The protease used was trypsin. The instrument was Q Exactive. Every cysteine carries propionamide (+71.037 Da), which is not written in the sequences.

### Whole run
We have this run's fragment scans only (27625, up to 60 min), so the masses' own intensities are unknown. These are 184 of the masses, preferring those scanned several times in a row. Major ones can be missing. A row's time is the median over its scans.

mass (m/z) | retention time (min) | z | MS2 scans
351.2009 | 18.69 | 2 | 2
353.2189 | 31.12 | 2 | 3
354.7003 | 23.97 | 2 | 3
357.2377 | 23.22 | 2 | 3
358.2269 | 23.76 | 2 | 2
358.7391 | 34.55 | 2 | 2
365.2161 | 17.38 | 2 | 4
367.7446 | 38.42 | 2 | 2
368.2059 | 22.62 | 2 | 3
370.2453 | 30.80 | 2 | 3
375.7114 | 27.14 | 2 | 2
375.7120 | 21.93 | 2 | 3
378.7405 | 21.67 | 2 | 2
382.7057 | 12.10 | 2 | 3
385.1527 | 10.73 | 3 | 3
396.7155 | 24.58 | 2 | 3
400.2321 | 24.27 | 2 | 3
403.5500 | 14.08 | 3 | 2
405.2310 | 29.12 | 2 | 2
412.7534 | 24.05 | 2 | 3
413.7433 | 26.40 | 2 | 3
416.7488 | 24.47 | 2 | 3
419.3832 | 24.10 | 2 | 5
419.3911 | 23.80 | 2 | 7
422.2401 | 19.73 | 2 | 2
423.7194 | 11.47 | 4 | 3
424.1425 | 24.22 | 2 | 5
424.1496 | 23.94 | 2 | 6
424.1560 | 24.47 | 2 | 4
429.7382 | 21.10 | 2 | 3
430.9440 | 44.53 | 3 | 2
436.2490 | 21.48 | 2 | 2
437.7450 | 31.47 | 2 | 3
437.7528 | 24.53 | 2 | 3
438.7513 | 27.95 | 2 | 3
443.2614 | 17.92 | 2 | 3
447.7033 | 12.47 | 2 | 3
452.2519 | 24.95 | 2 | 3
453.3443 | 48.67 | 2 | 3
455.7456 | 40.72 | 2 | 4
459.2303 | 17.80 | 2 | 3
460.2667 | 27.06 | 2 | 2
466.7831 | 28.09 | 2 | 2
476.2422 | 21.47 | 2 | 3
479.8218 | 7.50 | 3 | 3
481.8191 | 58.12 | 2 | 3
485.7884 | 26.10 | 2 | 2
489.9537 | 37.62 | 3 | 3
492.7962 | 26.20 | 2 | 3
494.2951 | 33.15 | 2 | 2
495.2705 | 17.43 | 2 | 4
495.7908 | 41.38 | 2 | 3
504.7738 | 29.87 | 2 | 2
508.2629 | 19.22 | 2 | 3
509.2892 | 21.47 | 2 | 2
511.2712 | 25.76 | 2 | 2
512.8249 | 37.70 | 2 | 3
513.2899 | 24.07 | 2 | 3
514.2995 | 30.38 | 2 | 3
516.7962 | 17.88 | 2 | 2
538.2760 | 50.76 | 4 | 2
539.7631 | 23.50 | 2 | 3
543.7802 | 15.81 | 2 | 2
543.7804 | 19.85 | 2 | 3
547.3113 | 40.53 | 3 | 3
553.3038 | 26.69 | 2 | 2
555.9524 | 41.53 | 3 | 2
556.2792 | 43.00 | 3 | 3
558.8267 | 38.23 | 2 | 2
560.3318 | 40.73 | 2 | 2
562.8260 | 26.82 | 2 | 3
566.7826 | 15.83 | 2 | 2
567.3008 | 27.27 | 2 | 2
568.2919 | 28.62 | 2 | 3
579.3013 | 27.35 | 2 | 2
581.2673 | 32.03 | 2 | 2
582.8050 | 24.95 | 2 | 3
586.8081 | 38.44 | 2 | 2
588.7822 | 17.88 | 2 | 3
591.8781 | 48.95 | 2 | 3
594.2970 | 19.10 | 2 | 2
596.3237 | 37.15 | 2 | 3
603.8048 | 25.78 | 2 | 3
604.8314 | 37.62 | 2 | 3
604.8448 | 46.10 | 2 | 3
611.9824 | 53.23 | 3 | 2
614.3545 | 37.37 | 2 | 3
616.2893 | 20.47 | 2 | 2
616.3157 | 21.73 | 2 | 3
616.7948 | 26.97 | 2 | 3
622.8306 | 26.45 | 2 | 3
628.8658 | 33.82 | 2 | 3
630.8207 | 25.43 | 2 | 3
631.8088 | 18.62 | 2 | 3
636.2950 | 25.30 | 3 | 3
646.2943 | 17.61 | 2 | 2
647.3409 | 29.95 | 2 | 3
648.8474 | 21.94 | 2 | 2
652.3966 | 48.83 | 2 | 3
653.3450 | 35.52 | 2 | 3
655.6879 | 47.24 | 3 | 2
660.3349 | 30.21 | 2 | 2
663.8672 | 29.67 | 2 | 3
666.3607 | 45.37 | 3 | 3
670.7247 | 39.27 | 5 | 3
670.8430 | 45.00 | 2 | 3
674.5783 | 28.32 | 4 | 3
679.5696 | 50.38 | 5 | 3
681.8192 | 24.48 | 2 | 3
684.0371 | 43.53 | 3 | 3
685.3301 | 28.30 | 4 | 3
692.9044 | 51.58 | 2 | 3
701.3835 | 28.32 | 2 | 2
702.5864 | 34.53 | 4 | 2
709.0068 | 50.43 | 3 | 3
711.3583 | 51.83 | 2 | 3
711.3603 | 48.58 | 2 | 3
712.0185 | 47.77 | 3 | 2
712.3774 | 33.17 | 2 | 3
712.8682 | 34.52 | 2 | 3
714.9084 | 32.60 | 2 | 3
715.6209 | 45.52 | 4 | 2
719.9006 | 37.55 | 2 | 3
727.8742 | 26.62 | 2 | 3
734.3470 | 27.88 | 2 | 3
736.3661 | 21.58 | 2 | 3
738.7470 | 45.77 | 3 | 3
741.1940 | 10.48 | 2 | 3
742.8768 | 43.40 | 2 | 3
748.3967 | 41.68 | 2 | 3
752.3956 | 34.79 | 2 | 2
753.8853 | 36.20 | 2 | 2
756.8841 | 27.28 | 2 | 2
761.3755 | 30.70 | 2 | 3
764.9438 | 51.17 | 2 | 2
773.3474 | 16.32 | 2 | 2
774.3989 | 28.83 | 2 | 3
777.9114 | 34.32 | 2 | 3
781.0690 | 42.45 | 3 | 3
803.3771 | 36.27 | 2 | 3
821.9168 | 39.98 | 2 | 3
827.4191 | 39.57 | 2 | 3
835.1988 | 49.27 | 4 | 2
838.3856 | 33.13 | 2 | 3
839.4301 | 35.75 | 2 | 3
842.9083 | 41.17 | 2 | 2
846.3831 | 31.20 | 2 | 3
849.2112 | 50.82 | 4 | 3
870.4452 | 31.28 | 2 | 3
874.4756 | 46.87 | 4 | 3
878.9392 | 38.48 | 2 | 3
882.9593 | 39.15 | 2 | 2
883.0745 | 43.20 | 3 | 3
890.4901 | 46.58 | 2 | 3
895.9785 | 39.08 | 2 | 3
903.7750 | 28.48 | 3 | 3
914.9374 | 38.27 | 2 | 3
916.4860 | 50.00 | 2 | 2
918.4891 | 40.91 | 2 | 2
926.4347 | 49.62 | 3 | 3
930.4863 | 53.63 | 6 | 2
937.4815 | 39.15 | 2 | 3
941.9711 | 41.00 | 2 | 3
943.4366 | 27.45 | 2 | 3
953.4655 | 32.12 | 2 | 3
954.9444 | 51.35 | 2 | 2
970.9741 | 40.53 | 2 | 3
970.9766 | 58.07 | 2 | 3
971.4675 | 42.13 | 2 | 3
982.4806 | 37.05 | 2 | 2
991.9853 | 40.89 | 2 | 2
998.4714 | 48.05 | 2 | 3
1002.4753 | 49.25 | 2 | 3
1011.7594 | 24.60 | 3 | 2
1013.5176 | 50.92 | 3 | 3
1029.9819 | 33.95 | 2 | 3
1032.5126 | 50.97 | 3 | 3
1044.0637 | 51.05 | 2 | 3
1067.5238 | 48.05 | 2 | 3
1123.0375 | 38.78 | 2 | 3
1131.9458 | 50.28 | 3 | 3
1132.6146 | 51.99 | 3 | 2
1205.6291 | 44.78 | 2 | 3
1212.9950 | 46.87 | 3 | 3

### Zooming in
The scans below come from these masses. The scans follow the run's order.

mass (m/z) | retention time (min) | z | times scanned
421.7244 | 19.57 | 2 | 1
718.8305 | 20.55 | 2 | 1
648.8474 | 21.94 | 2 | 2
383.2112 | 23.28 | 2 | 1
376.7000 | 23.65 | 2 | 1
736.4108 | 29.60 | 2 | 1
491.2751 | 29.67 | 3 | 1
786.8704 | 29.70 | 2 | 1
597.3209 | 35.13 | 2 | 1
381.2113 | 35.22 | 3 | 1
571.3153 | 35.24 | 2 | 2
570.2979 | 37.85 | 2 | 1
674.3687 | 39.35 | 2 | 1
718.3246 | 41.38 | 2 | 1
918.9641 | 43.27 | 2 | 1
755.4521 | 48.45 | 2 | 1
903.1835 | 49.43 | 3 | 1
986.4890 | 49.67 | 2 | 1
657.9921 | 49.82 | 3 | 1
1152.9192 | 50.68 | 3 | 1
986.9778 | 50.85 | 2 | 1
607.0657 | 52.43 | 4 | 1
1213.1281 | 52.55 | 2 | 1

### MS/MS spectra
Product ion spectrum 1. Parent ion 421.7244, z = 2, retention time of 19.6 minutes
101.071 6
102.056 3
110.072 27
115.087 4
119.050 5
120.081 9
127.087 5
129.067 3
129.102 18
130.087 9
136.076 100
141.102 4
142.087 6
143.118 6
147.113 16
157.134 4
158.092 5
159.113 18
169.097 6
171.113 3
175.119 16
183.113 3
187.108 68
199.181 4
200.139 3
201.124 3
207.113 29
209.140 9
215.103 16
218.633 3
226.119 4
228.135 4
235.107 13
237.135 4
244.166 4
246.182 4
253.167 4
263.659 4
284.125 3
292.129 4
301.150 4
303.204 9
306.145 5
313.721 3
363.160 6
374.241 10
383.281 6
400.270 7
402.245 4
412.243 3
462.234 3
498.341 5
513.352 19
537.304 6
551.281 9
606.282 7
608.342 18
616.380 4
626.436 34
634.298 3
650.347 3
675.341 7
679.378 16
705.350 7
Interpretation: YAAYAGVK
P(correct): 99%
Annotated peaks: y1-18 = 129.10 | y1-17 = 130.09 | immonium Y = 136.08 | y1 = 147.11 | a2 = 207.11 | int(AGV) = 228.14 | b2 = 235.11 | y2 = 246.18 | int(YAG) = 292.13 | y3 = 303.20 | b3 = 306.15 | y4 = 374.24 | y5 = 537.30 | y6 = 608.34 | y7 = 679.38

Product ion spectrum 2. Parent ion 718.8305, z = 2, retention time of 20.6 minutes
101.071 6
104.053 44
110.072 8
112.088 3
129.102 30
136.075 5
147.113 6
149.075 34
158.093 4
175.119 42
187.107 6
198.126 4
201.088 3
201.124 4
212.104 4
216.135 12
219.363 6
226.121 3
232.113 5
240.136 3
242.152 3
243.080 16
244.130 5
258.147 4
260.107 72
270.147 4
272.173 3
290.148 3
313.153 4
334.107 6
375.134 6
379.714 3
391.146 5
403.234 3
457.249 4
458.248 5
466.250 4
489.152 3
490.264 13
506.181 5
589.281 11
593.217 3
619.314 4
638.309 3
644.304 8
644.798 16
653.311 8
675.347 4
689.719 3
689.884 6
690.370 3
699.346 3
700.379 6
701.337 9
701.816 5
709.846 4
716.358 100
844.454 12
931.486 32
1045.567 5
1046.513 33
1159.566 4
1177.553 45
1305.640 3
Interpretation: MQMDSKPESLDR
P(correct): 99%
Annotated peaks: immonium Q = 101.07 | immonium M = 104.05 | immonium R-17 = 112.09 | y1-17 = 158.09 | y1 = 175.12 | int(SK-18) = 198.13 | int(SL) = 201.12 | int(SK) = 216.14 | a2 = 232.11 | b2-17 = 243.08 | b2 = 260.11 | y2 = 290.15 | int(MDS) = 334.11 | int(QMD) = 375.13 | b3 = 391.15 | y3 = 403.23 | y8^2 = 466.25 | b4-17 = 489.15 | y4 = 490.26 | b4 = 506.18 | y10^2 = 589.28 | y5 = 619.31 | y11-18^2 = 644.30 | y11-17^2 = 644.80 | y11^2 = 653.31 | y6 = 716.36 | y7 = 844.45 | y8 = 931.49 | y9 = 1046.51 | y10 = 1177.55

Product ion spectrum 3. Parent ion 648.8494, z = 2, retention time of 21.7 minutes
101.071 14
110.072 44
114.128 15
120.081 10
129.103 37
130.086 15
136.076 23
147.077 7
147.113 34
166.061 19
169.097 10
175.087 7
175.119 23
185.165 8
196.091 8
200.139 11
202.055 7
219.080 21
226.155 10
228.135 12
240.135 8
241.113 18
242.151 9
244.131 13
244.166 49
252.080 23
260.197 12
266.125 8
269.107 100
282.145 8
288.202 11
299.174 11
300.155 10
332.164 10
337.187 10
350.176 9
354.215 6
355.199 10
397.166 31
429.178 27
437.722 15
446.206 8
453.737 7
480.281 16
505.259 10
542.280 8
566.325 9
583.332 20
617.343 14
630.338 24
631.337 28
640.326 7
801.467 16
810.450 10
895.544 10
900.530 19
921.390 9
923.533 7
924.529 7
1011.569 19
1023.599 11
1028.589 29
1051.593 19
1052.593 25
Interpretation: MHQVALHGYIK
P(correct): 99%
Annotated peaks: immonium Q = 101.07 | immonium H = 110.07 | y1-18 = 129.10 | y1-17 = 130.09 | immonium Y = 136.08 | y1 = 147.11 | int(QV-28) = 200.14 | int(QV) = 228.14 | a2 = 241.11 | y2 = 260.20 | int(HQ) = 266.13 | b2 = 269.11 | int(QVA) = 299.17 | b3 = 397.17 | b8^2 = 437.72 | y4 = 480.28 | y10^2 = 583.33 | y5 = 617.34 | y7 = 801.47 | y8 = 900.53 | y9-17 = 1011.57 | y9 = 1028.59

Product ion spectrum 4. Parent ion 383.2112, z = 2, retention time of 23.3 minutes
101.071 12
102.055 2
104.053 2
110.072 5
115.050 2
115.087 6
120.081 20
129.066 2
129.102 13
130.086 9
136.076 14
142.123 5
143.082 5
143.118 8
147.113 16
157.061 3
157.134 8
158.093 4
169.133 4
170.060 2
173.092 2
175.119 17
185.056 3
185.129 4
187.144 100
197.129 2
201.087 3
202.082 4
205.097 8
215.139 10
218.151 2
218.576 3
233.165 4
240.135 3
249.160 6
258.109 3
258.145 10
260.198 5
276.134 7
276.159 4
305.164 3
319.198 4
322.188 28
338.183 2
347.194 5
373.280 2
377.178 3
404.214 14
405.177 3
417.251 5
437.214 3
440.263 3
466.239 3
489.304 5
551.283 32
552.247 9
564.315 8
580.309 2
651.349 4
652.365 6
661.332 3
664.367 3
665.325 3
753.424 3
Interpretation: unidentified

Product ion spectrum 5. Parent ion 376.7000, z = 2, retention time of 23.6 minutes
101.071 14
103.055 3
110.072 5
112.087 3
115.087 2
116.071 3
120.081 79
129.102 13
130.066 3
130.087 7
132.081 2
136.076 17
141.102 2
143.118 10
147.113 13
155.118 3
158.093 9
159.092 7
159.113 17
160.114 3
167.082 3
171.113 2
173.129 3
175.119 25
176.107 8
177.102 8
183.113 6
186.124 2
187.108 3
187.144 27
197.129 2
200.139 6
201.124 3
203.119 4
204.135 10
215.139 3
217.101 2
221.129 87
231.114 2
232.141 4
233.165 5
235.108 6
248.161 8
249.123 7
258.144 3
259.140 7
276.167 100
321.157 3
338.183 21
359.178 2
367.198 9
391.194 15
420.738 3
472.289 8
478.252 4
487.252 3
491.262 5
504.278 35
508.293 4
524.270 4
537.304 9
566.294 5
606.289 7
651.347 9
Interpretation: TFGKGDK
P(correct): 95%
Annotated peaks: immonium F = 120.08 | y1-18 = 129.10 | y1-17 = 130.09 | y1 = 147.11 | a2 = 221.13 | b2-18 = 231.11 | b2 = 249.12 | y5-17 = 487.25 | b5 = 491.26 | y5 = 504.28 | b6 = 606.29 | y6 = 651.35

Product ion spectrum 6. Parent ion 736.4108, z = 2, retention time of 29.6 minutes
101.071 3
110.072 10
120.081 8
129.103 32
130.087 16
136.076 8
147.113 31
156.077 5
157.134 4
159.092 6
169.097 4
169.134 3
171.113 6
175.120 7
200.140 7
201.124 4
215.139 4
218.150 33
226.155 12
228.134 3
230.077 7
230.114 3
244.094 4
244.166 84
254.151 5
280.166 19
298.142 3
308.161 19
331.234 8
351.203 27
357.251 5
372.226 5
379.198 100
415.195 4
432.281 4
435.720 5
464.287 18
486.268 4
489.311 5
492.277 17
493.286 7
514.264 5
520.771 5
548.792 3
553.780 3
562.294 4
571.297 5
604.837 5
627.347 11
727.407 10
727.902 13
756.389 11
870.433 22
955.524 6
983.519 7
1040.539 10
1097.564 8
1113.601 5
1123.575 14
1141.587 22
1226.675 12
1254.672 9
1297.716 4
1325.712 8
Interpretation: REEVIENLGTIAK
P(correct): 99%
Annotated peaks: y1-18 = 129.10 | y1-17 = 130.09 | y1 = 147.11 | y2-18 = 200.14 | y2-17 = 201.12 | y2 = 218.15 | y3 = 331.23 | b3 = 415.20 | y4 = 432.28 | b7^2 = 435.72 | a4 = 486.27 | b4 = 514.26 | b9^2 = 520.77 | b10-18^2 = 562.29 | b10^2 = 571.30 | b5 = 627.35 | precursor-18^2 = 727.41 | precursor-17^2 = 727.90 | b6 = 756.39 | b7 = 870.43 | a8 = 955.52 | b8 = 983.52 | b9 = 1040.54 | b10-18 = 1123.58 | b10 = 1141.59 | a11 = 1226.68 | b11 = 1254.67 | a12 = 1297.72 | b12 = 1325.71

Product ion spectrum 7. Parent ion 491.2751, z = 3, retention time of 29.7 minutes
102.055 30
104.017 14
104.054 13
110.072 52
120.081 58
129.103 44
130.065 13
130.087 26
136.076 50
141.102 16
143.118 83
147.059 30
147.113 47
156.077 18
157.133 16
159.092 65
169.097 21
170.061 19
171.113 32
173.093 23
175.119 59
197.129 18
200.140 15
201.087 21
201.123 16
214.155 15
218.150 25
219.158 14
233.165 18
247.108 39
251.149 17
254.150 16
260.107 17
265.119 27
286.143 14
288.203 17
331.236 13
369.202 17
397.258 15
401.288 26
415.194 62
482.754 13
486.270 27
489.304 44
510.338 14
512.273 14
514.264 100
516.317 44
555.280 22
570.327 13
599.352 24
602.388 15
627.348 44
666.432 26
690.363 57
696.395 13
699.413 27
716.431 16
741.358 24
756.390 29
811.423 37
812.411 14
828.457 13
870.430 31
The same neutral mass as scan 6, at another charge and at about the same time. Recurring here: that scan's b3, b4, b5, b6, b7, y1, y2 and y3.
Interpretation: REEVIENLGTIAK
P(correct): 99%
Annotated peaks: immonium E = 102.06 | y1-18 = 129.10 | y1-17 = 130.09 | y1 = 147.11 | y2-18 = 200.14 | y2-17 = 201.12 | y2 = 218.15 | y3 = 331.24 | b3 = 415.19 | a4 = 486.27 | y5 = 489.30 | b4 = 514.26 | a5 = 599.35 | y6 = 602.39 | b5 = 627.35 | y7 = 716.43 | b6 = 756.39 | b7 = 870.43

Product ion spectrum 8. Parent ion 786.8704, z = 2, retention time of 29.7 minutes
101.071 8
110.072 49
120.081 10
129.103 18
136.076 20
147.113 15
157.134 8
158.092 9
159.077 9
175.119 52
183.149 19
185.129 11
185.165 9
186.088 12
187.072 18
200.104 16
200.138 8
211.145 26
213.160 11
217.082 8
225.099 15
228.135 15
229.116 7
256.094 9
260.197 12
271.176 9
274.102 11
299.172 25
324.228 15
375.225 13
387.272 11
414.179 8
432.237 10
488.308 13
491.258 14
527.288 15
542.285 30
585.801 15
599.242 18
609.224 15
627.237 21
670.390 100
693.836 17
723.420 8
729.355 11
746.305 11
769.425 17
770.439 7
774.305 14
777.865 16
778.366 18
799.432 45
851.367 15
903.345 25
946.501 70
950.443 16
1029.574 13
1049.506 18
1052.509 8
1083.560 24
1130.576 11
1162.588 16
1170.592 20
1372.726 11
Interpretation: DASESHFEPGEVLR
P(correct): 99%
Annotated peaks: immonium H = 110.07 | immonium F = 120.08 | y1-17 = 158.09 | a2 = 159.08 | y1 = 175.12 | int(VL-28) = 185.17 | b2 = 187.07 | int(VL) = 213.16 | int(SE) = 217.08 | int(SH) = 225.10 | int(EV) = 229.12 | b3-18 = 256.09 | y2-17 = 271.18 | b3 = 274.10 | y3 = 387.27 | int(HFE) = 414.18 | y9^2 = 542.29 | y10^2 = 585.80 | a6 = 599.24 | b6-18 = 609.22 | b6 = 627.24 | y6 = 670.39 | y12^2 = 693.84 | y13^2 = 729.36 | b7 = 774.31 | precursor-18^2 = 777.87 | precursor-18^2 13C = 778.37 | y7 = 799.43 | b8 = 903.35 | y8 = 946.50 | y9 = 1083.56 | y10 = 1170.59

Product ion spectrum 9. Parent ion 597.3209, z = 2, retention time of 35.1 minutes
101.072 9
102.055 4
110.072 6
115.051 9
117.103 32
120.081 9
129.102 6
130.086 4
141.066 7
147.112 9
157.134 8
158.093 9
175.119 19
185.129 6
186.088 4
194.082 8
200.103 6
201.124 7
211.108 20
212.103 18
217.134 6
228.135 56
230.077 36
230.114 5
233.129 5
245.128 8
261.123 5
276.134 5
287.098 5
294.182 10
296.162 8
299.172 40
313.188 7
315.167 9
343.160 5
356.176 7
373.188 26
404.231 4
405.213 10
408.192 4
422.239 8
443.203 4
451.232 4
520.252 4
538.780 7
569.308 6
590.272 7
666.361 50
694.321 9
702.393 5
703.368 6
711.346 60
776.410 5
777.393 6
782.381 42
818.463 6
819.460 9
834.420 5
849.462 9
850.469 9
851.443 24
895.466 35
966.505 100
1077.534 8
Interpretation: VQALAPYFER
P(correct): 99%
Annotated peaks: immonium Q = 101.07 | immonium E = 102.06 | immonium F = 120.08 | int(AL-28) = 157.13 | y1-17 = 158.09 | y1 = 175.12 | int(AL) = 185.13 | int(QA) = 200.10 | b2-17 = 211.11 | b2 = 228.14 | int(PY-28) = 233.13 | int(PY) = 261.12 | b3 = 299.17 | int(QAL) = 313.19 | y5^2 = 356.18 | int(PYF) = 408.19 | y3 = 451.23 | y9-18^2 = 538.78 | y5-17 = 694.32 | y5 = 711.35 | y6 = 782.38 | y7 = 895.47 | y8 = 966.51 | y9-17 = 1077.53

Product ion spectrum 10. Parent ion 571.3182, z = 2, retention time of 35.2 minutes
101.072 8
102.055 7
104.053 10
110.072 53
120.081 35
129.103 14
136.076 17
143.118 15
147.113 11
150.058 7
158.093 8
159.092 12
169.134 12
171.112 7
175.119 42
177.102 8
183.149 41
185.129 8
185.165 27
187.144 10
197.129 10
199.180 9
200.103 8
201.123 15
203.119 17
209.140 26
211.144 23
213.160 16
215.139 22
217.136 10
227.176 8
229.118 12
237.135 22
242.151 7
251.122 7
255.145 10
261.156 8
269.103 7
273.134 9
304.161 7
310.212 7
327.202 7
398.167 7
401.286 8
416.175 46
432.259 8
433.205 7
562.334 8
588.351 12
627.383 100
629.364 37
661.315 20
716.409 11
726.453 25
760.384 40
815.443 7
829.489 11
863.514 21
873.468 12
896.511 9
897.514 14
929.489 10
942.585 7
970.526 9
Interpretation: FMHVPELIR
P(correct): 90%
Annotated peaks: immonium E = 102.06 | immonium M = 104.05 | immonium H = 110.07 | immonium F = 120.08 | y1-17 = 158.09 | y1 = 175.12 | a2 = 251.12 | b3-18 = 398.17 | y3 = 401.29 | b3 = 416.18 | y7^2 = 432.26 | y5 = 627.38 | y6 = 726.45 | y7 = 863.51

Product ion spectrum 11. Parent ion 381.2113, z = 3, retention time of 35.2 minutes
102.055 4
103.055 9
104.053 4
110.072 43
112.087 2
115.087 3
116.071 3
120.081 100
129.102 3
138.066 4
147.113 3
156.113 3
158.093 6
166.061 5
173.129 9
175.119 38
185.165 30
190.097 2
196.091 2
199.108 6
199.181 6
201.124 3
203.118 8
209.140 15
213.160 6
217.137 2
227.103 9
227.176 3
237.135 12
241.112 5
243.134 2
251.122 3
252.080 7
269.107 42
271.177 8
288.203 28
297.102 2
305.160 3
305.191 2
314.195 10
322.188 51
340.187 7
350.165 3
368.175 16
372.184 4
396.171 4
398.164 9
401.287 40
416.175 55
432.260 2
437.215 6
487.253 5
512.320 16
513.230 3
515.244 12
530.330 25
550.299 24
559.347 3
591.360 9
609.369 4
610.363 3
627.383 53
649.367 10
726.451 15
Same neutral mass as scan 10, at another charge and at about the same time. Shared peaks include that scan's b3, y1, y3, y5, y6 and y7^2.
Interpretation: FMHVPELIR
P(correct): 99%
Annotated peaks: immonium E = 102.06 | immonium M = 104.05 | immonium H = 110.07 | immonium R-17 = 112.09 | immonium F = 120.08 | y1-17 = 158.09 | y1 = 175.12 | int(PE-28) = 199.11 | int(LI-28) = 199.18 | int(HV-28) = 209.14 | int(PE) = 227.10 | int(LI) = 227.18 | int(HV) = 237.14 | int(MH-28) = 241.11 | int(EL) = 243.13 | a2 = 251.12 | int(MH) = 269.11 | y2-17 = 271.18 | y2 = 288.20 | y5-18^2 = 305.19 | y5^2 = 314.20 | int(PEL) = 340.19 | int(MHV) = 368.18 | b3-18 = 398.16 | y3 = 401.29 | b3 = 416.18 | y7^2 = 432.26 | a4 = 487.25 | y4-18 = 512.32 | b4 = 515.24 | y4 = 530.33 | y5-18 = 609.37 | y5-17 = 610.36 | y5 = 627.38 | y6 = 726.45

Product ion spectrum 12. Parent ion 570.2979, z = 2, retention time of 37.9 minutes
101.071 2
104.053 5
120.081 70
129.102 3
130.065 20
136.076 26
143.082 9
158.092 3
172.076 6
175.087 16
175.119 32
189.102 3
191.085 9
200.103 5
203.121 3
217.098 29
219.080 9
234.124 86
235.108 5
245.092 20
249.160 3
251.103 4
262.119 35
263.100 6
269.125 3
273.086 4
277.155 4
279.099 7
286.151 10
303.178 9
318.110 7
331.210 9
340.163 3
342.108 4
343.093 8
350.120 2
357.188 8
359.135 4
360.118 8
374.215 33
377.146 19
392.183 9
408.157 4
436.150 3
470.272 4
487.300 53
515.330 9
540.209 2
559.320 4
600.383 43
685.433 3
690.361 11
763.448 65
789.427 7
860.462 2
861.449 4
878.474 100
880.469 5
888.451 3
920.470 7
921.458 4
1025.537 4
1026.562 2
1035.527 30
Interpretation: NFDYLLAQR
P(correct): 99%
Annotated peaks: immonium Q = 101.07 | immonium F = 120.08 | immonium Y = 136.08 | y1-17 = 158.09 | y1 = 175.12 | int(AQ) = 200.10 | a2 = 234.12 | b2-17 = 245.09 | int(YL-28) = 249.16 | int(DY-28) = 251.10 | b2 = 262.12 | int(YL) = 277.16 | int(DY) = 279.10 | y2-17 = 286.15 | y2 = 303.18 | y3-17 = 357.19 | b3-18 = 359.14 | b3-17 = 360.12 | y3 = 374.22 | b3 = 377.15 | int(DYL) = 392.18 | y4-17 = 470.27 | y4 = 487.30 | b4 = 540.21 | y5 = 600.38 | y6 = 763.45 | y7-18 = 860.46 | y7-17 = 861.45 | y7 = 878.47 | y8 = 1025.54

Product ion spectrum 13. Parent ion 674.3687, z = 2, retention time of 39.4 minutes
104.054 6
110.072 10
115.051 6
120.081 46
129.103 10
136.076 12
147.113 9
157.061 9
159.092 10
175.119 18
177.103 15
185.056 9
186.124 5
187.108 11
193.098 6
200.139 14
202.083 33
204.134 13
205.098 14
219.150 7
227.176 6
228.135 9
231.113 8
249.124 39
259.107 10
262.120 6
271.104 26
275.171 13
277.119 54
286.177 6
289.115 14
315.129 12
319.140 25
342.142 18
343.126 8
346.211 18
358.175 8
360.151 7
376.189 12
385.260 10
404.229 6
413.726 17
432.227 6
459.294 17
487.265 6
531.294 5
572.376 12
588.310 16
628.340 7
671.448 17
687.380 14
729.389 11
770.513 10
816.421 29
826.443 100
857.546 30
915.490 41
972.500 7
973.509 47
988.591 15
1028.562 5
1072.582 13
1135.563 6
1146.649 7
Interpretation: SNSAMSVVILAAGK
P(correct): 99%
Annotated peaks: immonium M = 104.05 | y1-18 = 129.10 | y1 = 147.11 | b2-17 = 185.06 | y2-18 = 186.12 | y2-17 = 187.11 | b2 = 202.08 | y2 = 204.13 | b3-18 = 271.10 | y3 = 275.17 | int(SVV) = 286.18 | b3 = 289.12 | b4-18 = 342.14 | b4-17 = 343.13 | y4 = 346.21 | b4 = 360.15 | y5 = 459.29 | y6 = 572.38 | y7 = 671.45 | y8 = 770.51 | y9 = 857.55 | y10 = 988.59 | y12 = 1146.65

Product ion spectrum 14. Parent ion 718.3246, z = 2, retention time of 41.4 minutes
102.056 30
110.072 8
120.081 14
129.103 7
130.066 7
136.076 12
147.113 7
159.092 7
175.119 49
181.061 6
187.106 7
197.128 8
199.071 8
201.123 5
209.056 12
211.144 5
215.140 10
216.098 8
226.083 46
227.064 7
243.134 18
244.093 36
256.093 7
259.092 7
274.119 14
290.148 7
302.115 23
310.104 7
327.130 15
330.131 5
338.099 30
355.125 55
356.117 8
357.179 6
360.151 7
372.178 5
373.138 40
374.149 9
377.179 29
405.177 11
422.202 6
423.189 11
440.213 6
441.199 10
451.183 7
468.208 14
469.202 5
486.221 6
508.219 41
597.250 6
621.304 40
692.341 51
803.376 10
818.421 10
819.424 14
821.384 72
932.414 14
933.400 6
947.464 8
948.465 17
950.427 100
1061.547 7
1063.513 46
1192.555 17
Interpretation: ENELEEALMSDR
P(correct): 99%
Annotated peaks: a1 = 102.06 | y1 = 175.12 | int(EL-28) = 215.14 | a2 = 216.10 | b2-18 = 226.08 | b2-17 = 227.06 | int(EL) = 243.13 | b2 = 244.09 | int(EE) = 259.09 | y2 = 290.15 | int(EEA) = 330.13 | b3-18 = 355.13 | int(NEL) = 357.18 | y3-17 = 360.15 | int(ELE) = 372.18 | b3 = 373.14 | y3 = 377.18 | b4-18 = 468.21 | b4 = 486.22 | y4 = 508.22 | b5-18 = 597.25 | y5 = 621.30 | y6 = 692.34 | y7-18 = 803.38 | y7 = 821.38 | y8-18 = 932.41 | y8-17 = 933.40 | y8 = 950.43 | y9 = 1063.51 | y10 = 1192.56

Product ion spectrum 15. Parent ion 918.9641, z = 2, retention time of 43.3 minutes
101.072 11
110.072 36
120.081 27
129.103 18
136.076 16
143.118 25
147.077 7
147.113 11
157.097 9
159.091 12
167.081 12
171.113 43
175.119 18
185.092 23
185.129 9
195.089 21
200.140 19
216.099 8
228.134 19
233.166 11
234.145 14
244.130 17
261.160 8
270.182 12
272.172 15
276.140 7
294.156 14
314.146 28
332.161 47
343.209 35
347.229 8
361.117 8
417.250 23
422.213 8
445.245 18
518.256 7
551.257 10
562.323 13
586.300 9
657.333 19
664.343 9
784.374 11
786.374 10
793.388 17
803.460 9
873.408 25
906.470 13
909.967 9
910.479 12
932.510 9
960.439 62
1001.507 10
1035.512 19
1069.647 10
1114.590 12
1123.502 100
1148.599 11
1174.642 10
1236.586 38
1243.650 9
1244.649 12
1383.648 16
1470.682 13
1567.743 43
Interpretation: GIVPSFIYSSEAQDAPR
P(correct): 99%
Annotated peaks: immonium Q = 101.07 | immonium F = 120.08 | immonium Y = 136.08 | a2 = 143.12 | int(PS-28) = 157.10 | int(PS-18) = 167.08 | b2 = 171.11 | y1 = 175.12 | int(PS) = 185.09 | int(FI-28) = 233.17 | int(FI) = 261.16 | b3 = 270.18 | y2 = 272.17 | int(PSF) = 332.16 | y3 = 343.21 | int(PSFI) = 445.25 | y5 = 586.30 | y6 = 657.33 | y14^2 = 784.37 | y7 = 786.37 | y8 = 873.41 | y9 = 960.44 | y10 = 1123.50 | y11 = 1236.59 | y12 = 1383.65 | y13 = 1470.68 | y14 = 1567.74

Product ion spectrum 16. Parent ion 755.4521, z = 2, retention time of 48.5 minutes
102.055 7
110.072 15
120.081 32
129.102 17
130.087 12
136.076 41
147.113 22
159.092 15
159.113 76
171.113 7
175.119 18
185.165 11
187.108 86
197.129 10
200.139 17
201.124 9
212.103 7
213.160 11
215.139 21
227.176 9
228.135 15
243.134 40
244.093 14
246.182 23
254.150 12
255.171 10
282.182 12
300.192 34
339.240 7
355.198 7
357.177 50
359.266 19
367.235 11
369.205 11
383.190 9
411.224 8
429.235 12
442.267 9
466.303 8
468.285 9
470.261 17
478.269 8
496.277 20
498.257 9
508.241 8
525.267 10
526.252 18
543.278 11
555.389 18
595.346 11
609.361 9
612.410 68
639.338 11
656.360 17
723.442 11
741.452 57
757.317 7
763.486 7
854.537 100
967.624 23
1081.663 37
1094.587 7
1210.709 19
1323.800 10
Interpretation: SVLENIIEGPVIVK
P(correct): 99%
Annotated peaks: immonium E = 102.06 | y1-18 = 129.10 | y1-17 = 130.09 | y1 = 147.11 | a2 = 159.11 | int(VL-28) = 185.17 | b2 = 187.11 | int(PV) = 197.13 | int(NI-28) = 200.14 | int(VL) = 213.16 | int(LE-28) = 215.14 | int(II) = 227.18 | int(NI) = 228.14 | int(LE) = 243.13 | int(EN) = 244.09 | y2 = 246.18 | int(GPV) = 254.15 | b3-18 = 282.18 | b3 = 300.19 | int(LEN) = 357.18 | y3 = 359.27 | int(GPVI) = 367.24 | int(EGPV) = 383.19 | b4-18 = 411.22 | b4 = 429.24 | int(LENI) = 470.26 | b5-18 = 525.27 | b5-17 = 526.25 | b5 = 543.28 | y5 = 555.39 | y6 = 612.41 | b6-17 = 639.34 | b6 = 656.36 | y7-18 = 723.44 | y7 = 741.45 | y8 = 854.54 | y9 = 967.62 | y10 = 1081.66 | y11 = 1210.71 | y12 = 1323.80

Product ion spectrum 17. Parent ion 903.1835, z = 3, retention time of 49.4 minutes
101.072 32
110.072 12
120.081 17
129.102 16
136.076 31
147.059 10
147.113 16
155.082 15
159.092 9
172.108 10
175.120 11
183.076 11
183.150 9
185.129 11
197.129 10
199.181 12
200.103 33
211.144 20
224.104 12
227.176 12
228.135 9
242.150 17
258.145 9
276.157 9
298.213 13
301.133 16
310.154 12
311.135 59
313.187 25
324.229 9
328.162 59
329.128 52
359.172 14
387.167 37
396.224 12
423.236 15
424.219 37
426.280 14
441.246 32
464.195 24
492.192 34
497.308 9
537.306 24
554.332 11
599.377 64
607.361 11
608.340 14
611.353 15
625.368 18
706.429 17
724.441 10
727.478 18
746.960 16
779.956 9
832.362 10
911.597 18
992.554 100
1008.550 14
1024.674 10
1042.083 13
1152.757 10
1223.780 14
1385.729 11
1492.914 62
Interpretation: QAQLIAVPGCYPTAAQLALKPLIEK
P(correct): 99%
Annotated peaks: a1 = 101.07 | y1-18 = 129.10 | immonium Y = 136.08 | y1 = 147.11 | int(PG) = 155.08 | a2 = 172.11 | b2-17 = 183.08 | int(PL-28) = 183.15 | int(IA) = 185.13 | int(VP) = 197.13 | int(LI-28) = 199.18 | b2 = 200.10 | int(PL) = 211.14 | int(LI) = 227.18 | int(QL) = 242.15 | y2-18 = 258.15 | y2 = 276.16 | int(LIA) = 298.21 | b3-18 = 310.15 | b3-17 = 311.14 | int(AQL) = 313.19 | int(PLI) = 324.23 | b3 = 328.16 | int(PGC) = 329.13 | b4-18 = 423.24 | b4-17 = 424.22 | b4 = 441.25 | int(PGCY) = 492.19 | b5-17 = 537.31 | b5 = 554.33 | y5 = 599.38 | b6-18 = 607.36 | b6-17 = 608.34 | b6 = 625.37 | b7-18 = 706.43 | b7 = 724.44 | y6 = 727.48 | y14^2 = 746.96 | y8 = 911.60 | y18^2 = 992.55 | y9 = 1024.67 | y19^2 = 1042.08 | y11 = 1223.78 | y14 = 1492.91

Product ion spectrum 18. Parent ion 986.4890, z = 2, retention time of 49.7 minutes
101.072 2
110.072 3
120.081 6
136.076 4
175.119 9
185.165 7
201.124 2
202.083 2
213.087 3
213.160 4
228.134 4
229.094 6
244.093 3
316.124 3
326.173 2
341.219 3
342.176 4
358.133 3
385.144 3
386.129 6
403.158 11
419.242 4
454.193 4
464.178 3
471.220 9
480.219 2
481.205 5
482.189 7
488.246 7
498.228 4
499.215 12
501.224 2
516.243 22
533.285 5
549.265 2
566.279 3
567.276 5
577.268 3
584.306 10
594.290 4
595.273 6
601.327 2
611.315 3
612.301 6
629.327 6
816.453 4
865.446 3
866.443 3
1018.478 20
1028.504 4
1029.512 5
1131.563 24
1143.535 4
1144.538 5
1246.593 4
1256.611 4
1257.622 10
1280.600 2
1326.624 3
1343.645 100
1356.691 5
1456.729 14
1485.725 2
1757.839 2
Interpretation: SSNNLLPDLPMQENPFR
P(correct): 99%
Annotated peaks: immonium Q = 101.07 | immonium F = 120.08 | y1 = 175.12 | int(SN) = 202.08 | int(PD) = 213.09 | int(NL) = 228.13 | int(NN) = 229.09 | int(EN) = 244.09 | int(SNN) = 316.12 | int(LPD) = 326.17 | int(NLL) = 341.22 | int(NNL) = 342.18 | b4-18 = 385.14 | b4-17 = 386.13 | b4 = 403.16 | y3 = 419.24 | a5 = 488.25 | b5-18 = 498.23 | b5-17 = 499.22 | b5 = 516.24 | y4 = 533.29 | b6-18 = 611.32 | b6-17 = 612.30 | b6 = 629.33 | y8 = 1018.48 | y9 = 1131.56 | y10 = 1246.59 | y11-17 = 1326.62 | y11 = 1343.65 | y12 = 1456.73

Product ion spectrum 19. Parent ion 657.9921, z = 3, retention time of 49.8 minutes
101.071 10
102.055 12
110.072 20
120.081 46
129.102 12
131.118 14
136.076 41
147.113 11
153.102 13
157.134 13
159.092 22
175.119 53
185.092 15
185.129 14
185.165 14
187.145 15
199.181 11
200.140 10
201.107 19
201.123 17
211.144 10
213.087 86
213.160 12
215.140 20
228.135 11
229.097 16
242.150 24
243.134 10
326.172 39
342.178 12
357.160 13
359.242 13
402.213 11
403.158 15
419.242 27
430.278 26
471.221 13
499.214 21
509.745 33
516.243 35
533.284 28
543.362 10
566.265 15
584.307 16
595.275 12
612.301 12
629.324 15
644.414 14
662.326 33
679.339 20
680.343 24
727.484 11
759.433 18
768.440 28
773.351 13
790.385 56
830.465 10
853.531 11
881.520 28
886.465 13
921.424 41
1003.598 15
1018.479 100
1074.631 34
Same neutral mass as scan 18, in a different charge state and at about the same time. The peaks in common include scan 18's b4, b5, b6, y1, y3, y4 and y8.
Interpretation: SSNNLLPDLPMQENPFR
P(correct): 99%
Annotated peaks: immonium Q = 101.07 | immonium E = 102.06 | immonium F = 120.08 | y1 = 175.12 | int(LPD) = 326.17 | int(NNL) = 342.18 | int(PMQ) = 357.16 | y3-17 = 402.21 | b4 = 403.16 | y3 = 419.24 | b5-17 = 499.21 | y8^2 = 509.75 | b5 = 516.24 | y4 = 533.28 | b6-17 = 612.30 | b6 = 629.32 | y5 = 662.33 | y6-17 = 773.35 | y6 = 790.39 | y7 = 921.42 | y8 = 1018.48

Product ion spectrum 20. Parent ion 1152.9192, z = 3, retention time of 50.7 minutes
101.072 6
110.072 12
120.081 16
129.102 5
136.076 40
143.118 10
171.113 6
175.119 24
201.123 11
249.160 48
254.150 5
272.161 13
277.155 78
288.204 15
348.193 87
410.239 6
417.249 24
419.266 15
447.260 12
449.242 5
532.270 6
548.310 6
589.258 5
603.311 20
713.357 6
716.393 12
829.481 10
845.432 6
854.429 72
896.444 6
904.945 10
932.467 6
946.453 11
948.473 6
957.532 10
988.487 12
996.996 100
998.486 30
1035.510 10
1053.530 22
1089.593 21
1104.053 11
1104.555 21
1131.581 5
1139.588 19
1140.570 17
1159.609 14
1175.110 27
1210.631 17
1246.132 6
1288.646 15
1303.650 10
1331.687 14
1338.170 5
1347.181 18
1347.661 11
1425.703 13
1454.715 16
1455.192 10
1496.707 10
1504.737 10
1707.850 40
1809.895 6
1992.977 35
Interpretation: YLAVTSQSNAAAATLPSTPGQHEMAQLLADELR selected as M+2
P(correct): 75%
Other possibilities: YLAVTSQSNAAATALPSTPGQHEMAQLLADELR selected as M+2 (prob. 15%)
Different peptides fit this precursor.
Annotated peaks for the leading candidate: immonium Q = 101.07 | immonium H = 110.07 | immonium Y = 136.08 | int(AV-28) = 143.12 | int(AV) = 171.11 | y1 = 175.12 | int(VT) = 201.12 | a2 = 249.16 | int(AVT-18) = 254.15 | int(AVT) = 272.16 | b2 = 277.16 | y2 = 288.20 | b3 = 348.19 | y3 = 417.25 | a4 = 419.27 | b4 = 447.26 | y4 = 532.27 | b5 = 548.31 | y5 = 603.31 | y12^2 = 713.36 | y6 = 716.39 | y7 = 829.48 | y15-18^2 = 845.43 | y15^2 = 854.43 | y16-17^2 = 896.44 | y16^2 = 904.95 | b9-18 = 946.45 | y17^2 = 948.47 | y8 = 957.53 | y18-17^2 = 988.49 | y18^2 = 997.00 | b10 = 1035.51 | y19^2 = 1053.53 | y20^2 = 1104.05 | y20^2 13C = 1104.56 | y21^2 = 1139.59 | y10 = 1159.61 | y22^2 = 1175.11 | y23^2 = 1210.63 | y24^2 = 1246.13 | y11 = 1288.65 | y26-17^2 = 1338.17 | y12 = 1425.70 | y29^2 = 1504.74 | y15 = 1707.85 | y18 = 1992.98

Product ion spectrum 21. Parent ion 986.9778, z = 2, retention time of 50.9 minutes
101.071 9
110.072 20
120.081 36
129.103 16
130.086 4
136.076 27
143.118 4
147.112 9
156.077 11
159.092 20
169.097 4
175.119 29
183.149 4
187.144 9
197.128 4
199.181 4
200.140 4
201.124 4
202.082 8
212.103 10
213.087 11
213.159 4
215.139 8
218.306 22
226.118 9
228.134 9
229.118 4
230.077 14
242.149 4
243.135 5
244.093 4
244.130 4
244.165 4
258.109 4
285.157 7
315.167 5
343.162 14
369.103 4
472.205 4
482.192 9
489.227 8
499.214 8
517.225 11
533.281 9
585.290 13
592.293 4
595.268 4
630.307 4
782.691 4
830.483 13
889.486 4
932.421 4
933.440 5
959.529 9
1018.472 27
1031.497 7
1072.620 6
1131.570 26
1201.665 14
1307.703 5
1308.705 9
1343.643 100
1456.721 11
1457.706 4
Interpretation: SSNN(deam)LLPDLPMQENPFR
P(correct): 45%
Other possibilities: SSN(deam)NLLPDLPMQENPFR (prob. 35%)
These differ only in where the modification sits.
Annotated peaks for the leading candidate: immonium Q = 101.07 | immonium F = 120.08 | y1 = 175.12 | int(NN(deam)L) = 343.16 | a5 = 489.23 | b5-18 = 499.21 | b5 = 517.23 | y4 = 533.28 | b6 = 630.31 | y8 = 1018.47 | y9 = 1131.57 | y11 = 1343.64 | y12 = 1456.72

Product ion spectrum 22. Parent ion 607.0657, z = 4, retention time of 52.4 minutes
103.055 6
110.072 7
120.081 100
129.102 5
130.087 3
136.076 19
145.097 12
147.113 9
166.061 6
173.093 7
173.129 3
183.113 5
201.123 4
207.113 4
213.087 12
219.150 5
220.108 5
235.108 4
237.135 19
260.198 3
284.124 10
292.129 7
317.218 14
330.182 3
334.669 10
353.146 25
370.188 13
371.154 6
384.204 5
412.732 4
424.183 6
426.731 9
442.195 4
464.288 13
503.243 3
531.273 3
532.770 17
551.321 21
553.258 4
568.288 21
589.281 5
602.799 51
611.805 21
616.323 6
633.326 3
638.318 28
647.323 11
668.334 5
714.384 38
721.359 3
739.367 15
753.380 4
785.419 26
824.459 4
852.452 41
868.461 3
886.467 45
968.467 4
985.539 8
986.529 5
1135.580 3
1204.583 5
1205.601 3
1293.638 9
Interpretation: VHFFHALPDASAFVTAYSFGIK
P(correct): 50%
Other possibilities: VHFFHALPDASAFVTAYSFGLK (prob. 50%)
Mass alone cannot separate the I and L versions.
Annotated peaks for the leading candidate: immonium H = 110.07 | immonium F = 120.08 | y1-18 = 129.10 | y1-17 = 130.09 | immonium Y = 136.08 | int(TA-28) = 145.10 | y1 = 147.11 | int(TA) = 173.09 | int(VT-28) = 173.13 | int(VT-18) = 183.11 | int(VT) = 201.12 | int(AY-28) = 207.11 | int(PD) = 213.09 | int(AY) = 235.11 | b2 = 237.14 | y2 = 260.20 | int(PDA) = 284.12 | int(SFG) = 292.13 | y3 = 317.22 | b5^2 = 334.67 | b6^2 = 370.19 | int(PDAS) = 371.15 | b3 = 384.20 | b7^2 = 426.73 | int(PDASA) = 442.20 | y4 = 464.29 | int(FFHA) = 503.24 | b4 = 531.27 | b9^2 = 532.77 | y5 = 551.32 | b10^2 = 568.29 | b11^2 = 611.81 | b12-18^2 = 638.32 | b12^2 = 647.32 | b5 = 668.33 | y6 = 714.38 | b6-18 = 721.36 | b6 = 739.37 | y7 = 785.42 | a7 = 824.46 | b7 = 852.45 | y8-18 = 868.46 | y8 = 886.47 | y9 = 985.54 | b10 = 1135.58 | b11-18 = 1204.58 | b12 = 1293.64

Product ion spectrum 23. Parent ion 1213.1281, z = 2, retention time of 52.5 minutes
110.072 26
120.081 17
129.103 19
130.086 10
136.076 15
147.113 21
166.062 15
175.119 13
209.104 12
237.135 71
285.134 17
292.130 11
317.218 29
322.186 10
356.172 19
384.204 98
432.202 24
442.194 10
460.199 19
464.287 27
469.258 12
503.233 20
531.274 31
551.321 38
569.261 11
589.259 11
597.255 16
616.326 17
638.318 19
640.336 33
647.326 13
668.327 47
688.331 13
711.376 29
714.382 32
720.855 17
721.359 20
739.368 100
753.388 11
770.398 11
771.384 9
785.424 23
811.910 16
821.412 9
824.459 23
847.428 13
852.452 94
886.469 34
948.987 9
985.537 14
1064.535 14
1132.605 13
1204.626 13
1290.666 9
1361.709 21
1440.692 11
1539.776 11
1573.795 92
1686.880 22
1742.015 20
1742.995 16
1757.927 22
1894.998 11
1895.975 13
Interpretation: VHFFHALPDASAFVTAYSFGIK
P(correct): 50%
Other possibilities: VHFFHALPDASAFVTAYSFGLK (prob. 50%)
Mass alone cannot separate the I and L versions.
Annotated peaks for the leading candidate: immonium H = 110.07 | immonium F = 120.08 | y1-18 = 129.10 | y1-17 = 130.09 | immonium Y = 136.08 | y1 = 147.11 | int(HA) = 209.10 | b2 = 237.14 | int(HF) = 285.13 | int(SFG) = 292.13 | y3 = 317.22 | int(HAL) = 322.19 | int(FHA) = 356.17 | b3 = 384.20 | int(HFF) = 432.20 | int(PDASA) = 442.19 | y4 = 464.29 | int(FHAL) = 469.26 | b4 = 531.27 | y5 = 551.32 | int(HFFH) = 569.26 | int(PDASAF) = 589.26 | b12-18^2 = 638.32 | a5 = 640.34 | b12^2 = 647.33 | b5 = 668.33 | a6 = 711.38 | y6 = 714.38 | b13^2 = 720.86 | b6-18 = 721.36 | b6 = 739.37 | b14^2 = 770.40 | y7 = 785.42 | b15-18^2 = 811.91 | a7 = 824.46 | b16-18^2 = 847.43 | b7 = 852.45 | y8 = 886.47 | y9 = 985.54 | b9 = 1064.54 | y10 = 1132.61 | y12 = 1290.67 | y13 = 1361.71 | b13 = 1440.69 | b14 = 1539.78 | y15 = 1573.80 | y16 = 1686.88 | y17 = 1757.93

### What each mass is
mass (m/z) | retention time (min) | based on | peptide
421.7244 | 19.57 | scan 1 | YAAYAGVK
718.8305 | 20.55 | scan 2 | MQMDSKPESLDR
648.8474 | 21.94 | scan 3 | MHQVALHGYIK
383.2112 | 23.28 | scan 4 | unlabelled
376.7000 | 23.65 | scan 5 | TFGKGDK
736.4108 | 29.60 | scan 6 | REEVIENLGTIAK
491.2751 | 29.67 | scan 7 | REEVIENLGTIAK
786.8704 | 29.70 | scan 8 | DASESHFEPGEVLR
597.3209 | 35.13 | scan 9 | VQALAPYFER
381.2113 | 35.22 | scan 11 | FMHVPELIR
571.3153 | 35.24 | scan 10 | FMHVPELIR
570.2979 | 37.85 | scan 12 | NFDYLLAQR
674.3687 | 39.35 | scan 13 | SNSAMSVVILAAGK
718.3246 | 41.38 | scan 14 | ENELEEALMSDR
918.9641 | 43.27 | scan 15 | GIVPSFIYSSEAQDAPR
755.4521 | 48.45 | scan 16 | SVLENIIEGPVIVK
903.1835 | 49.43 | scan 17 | QAQLIAVPGCYPTAAQLALKPLIEK
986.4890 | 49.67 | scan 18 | SSNNLLPDLPMQENPFR
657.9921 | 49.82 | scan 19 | SSNNLLPDLPMQENPFR
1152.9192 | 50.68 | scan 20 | YLAVTSQSNAAAATLPSTPGQHEMAQLLADELR selected as M+2 (uncertain)
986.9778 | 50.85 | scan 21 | SSNN(deam)LLPDLPMQENPFR (only a guess)
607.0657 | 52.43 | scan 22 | VHFFHALPDASAFVTAYSFGIK (I or L uncertain)
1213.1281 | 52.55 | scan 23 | VHFFHALPDASAFVTAYSFGIK (I or L uncertain)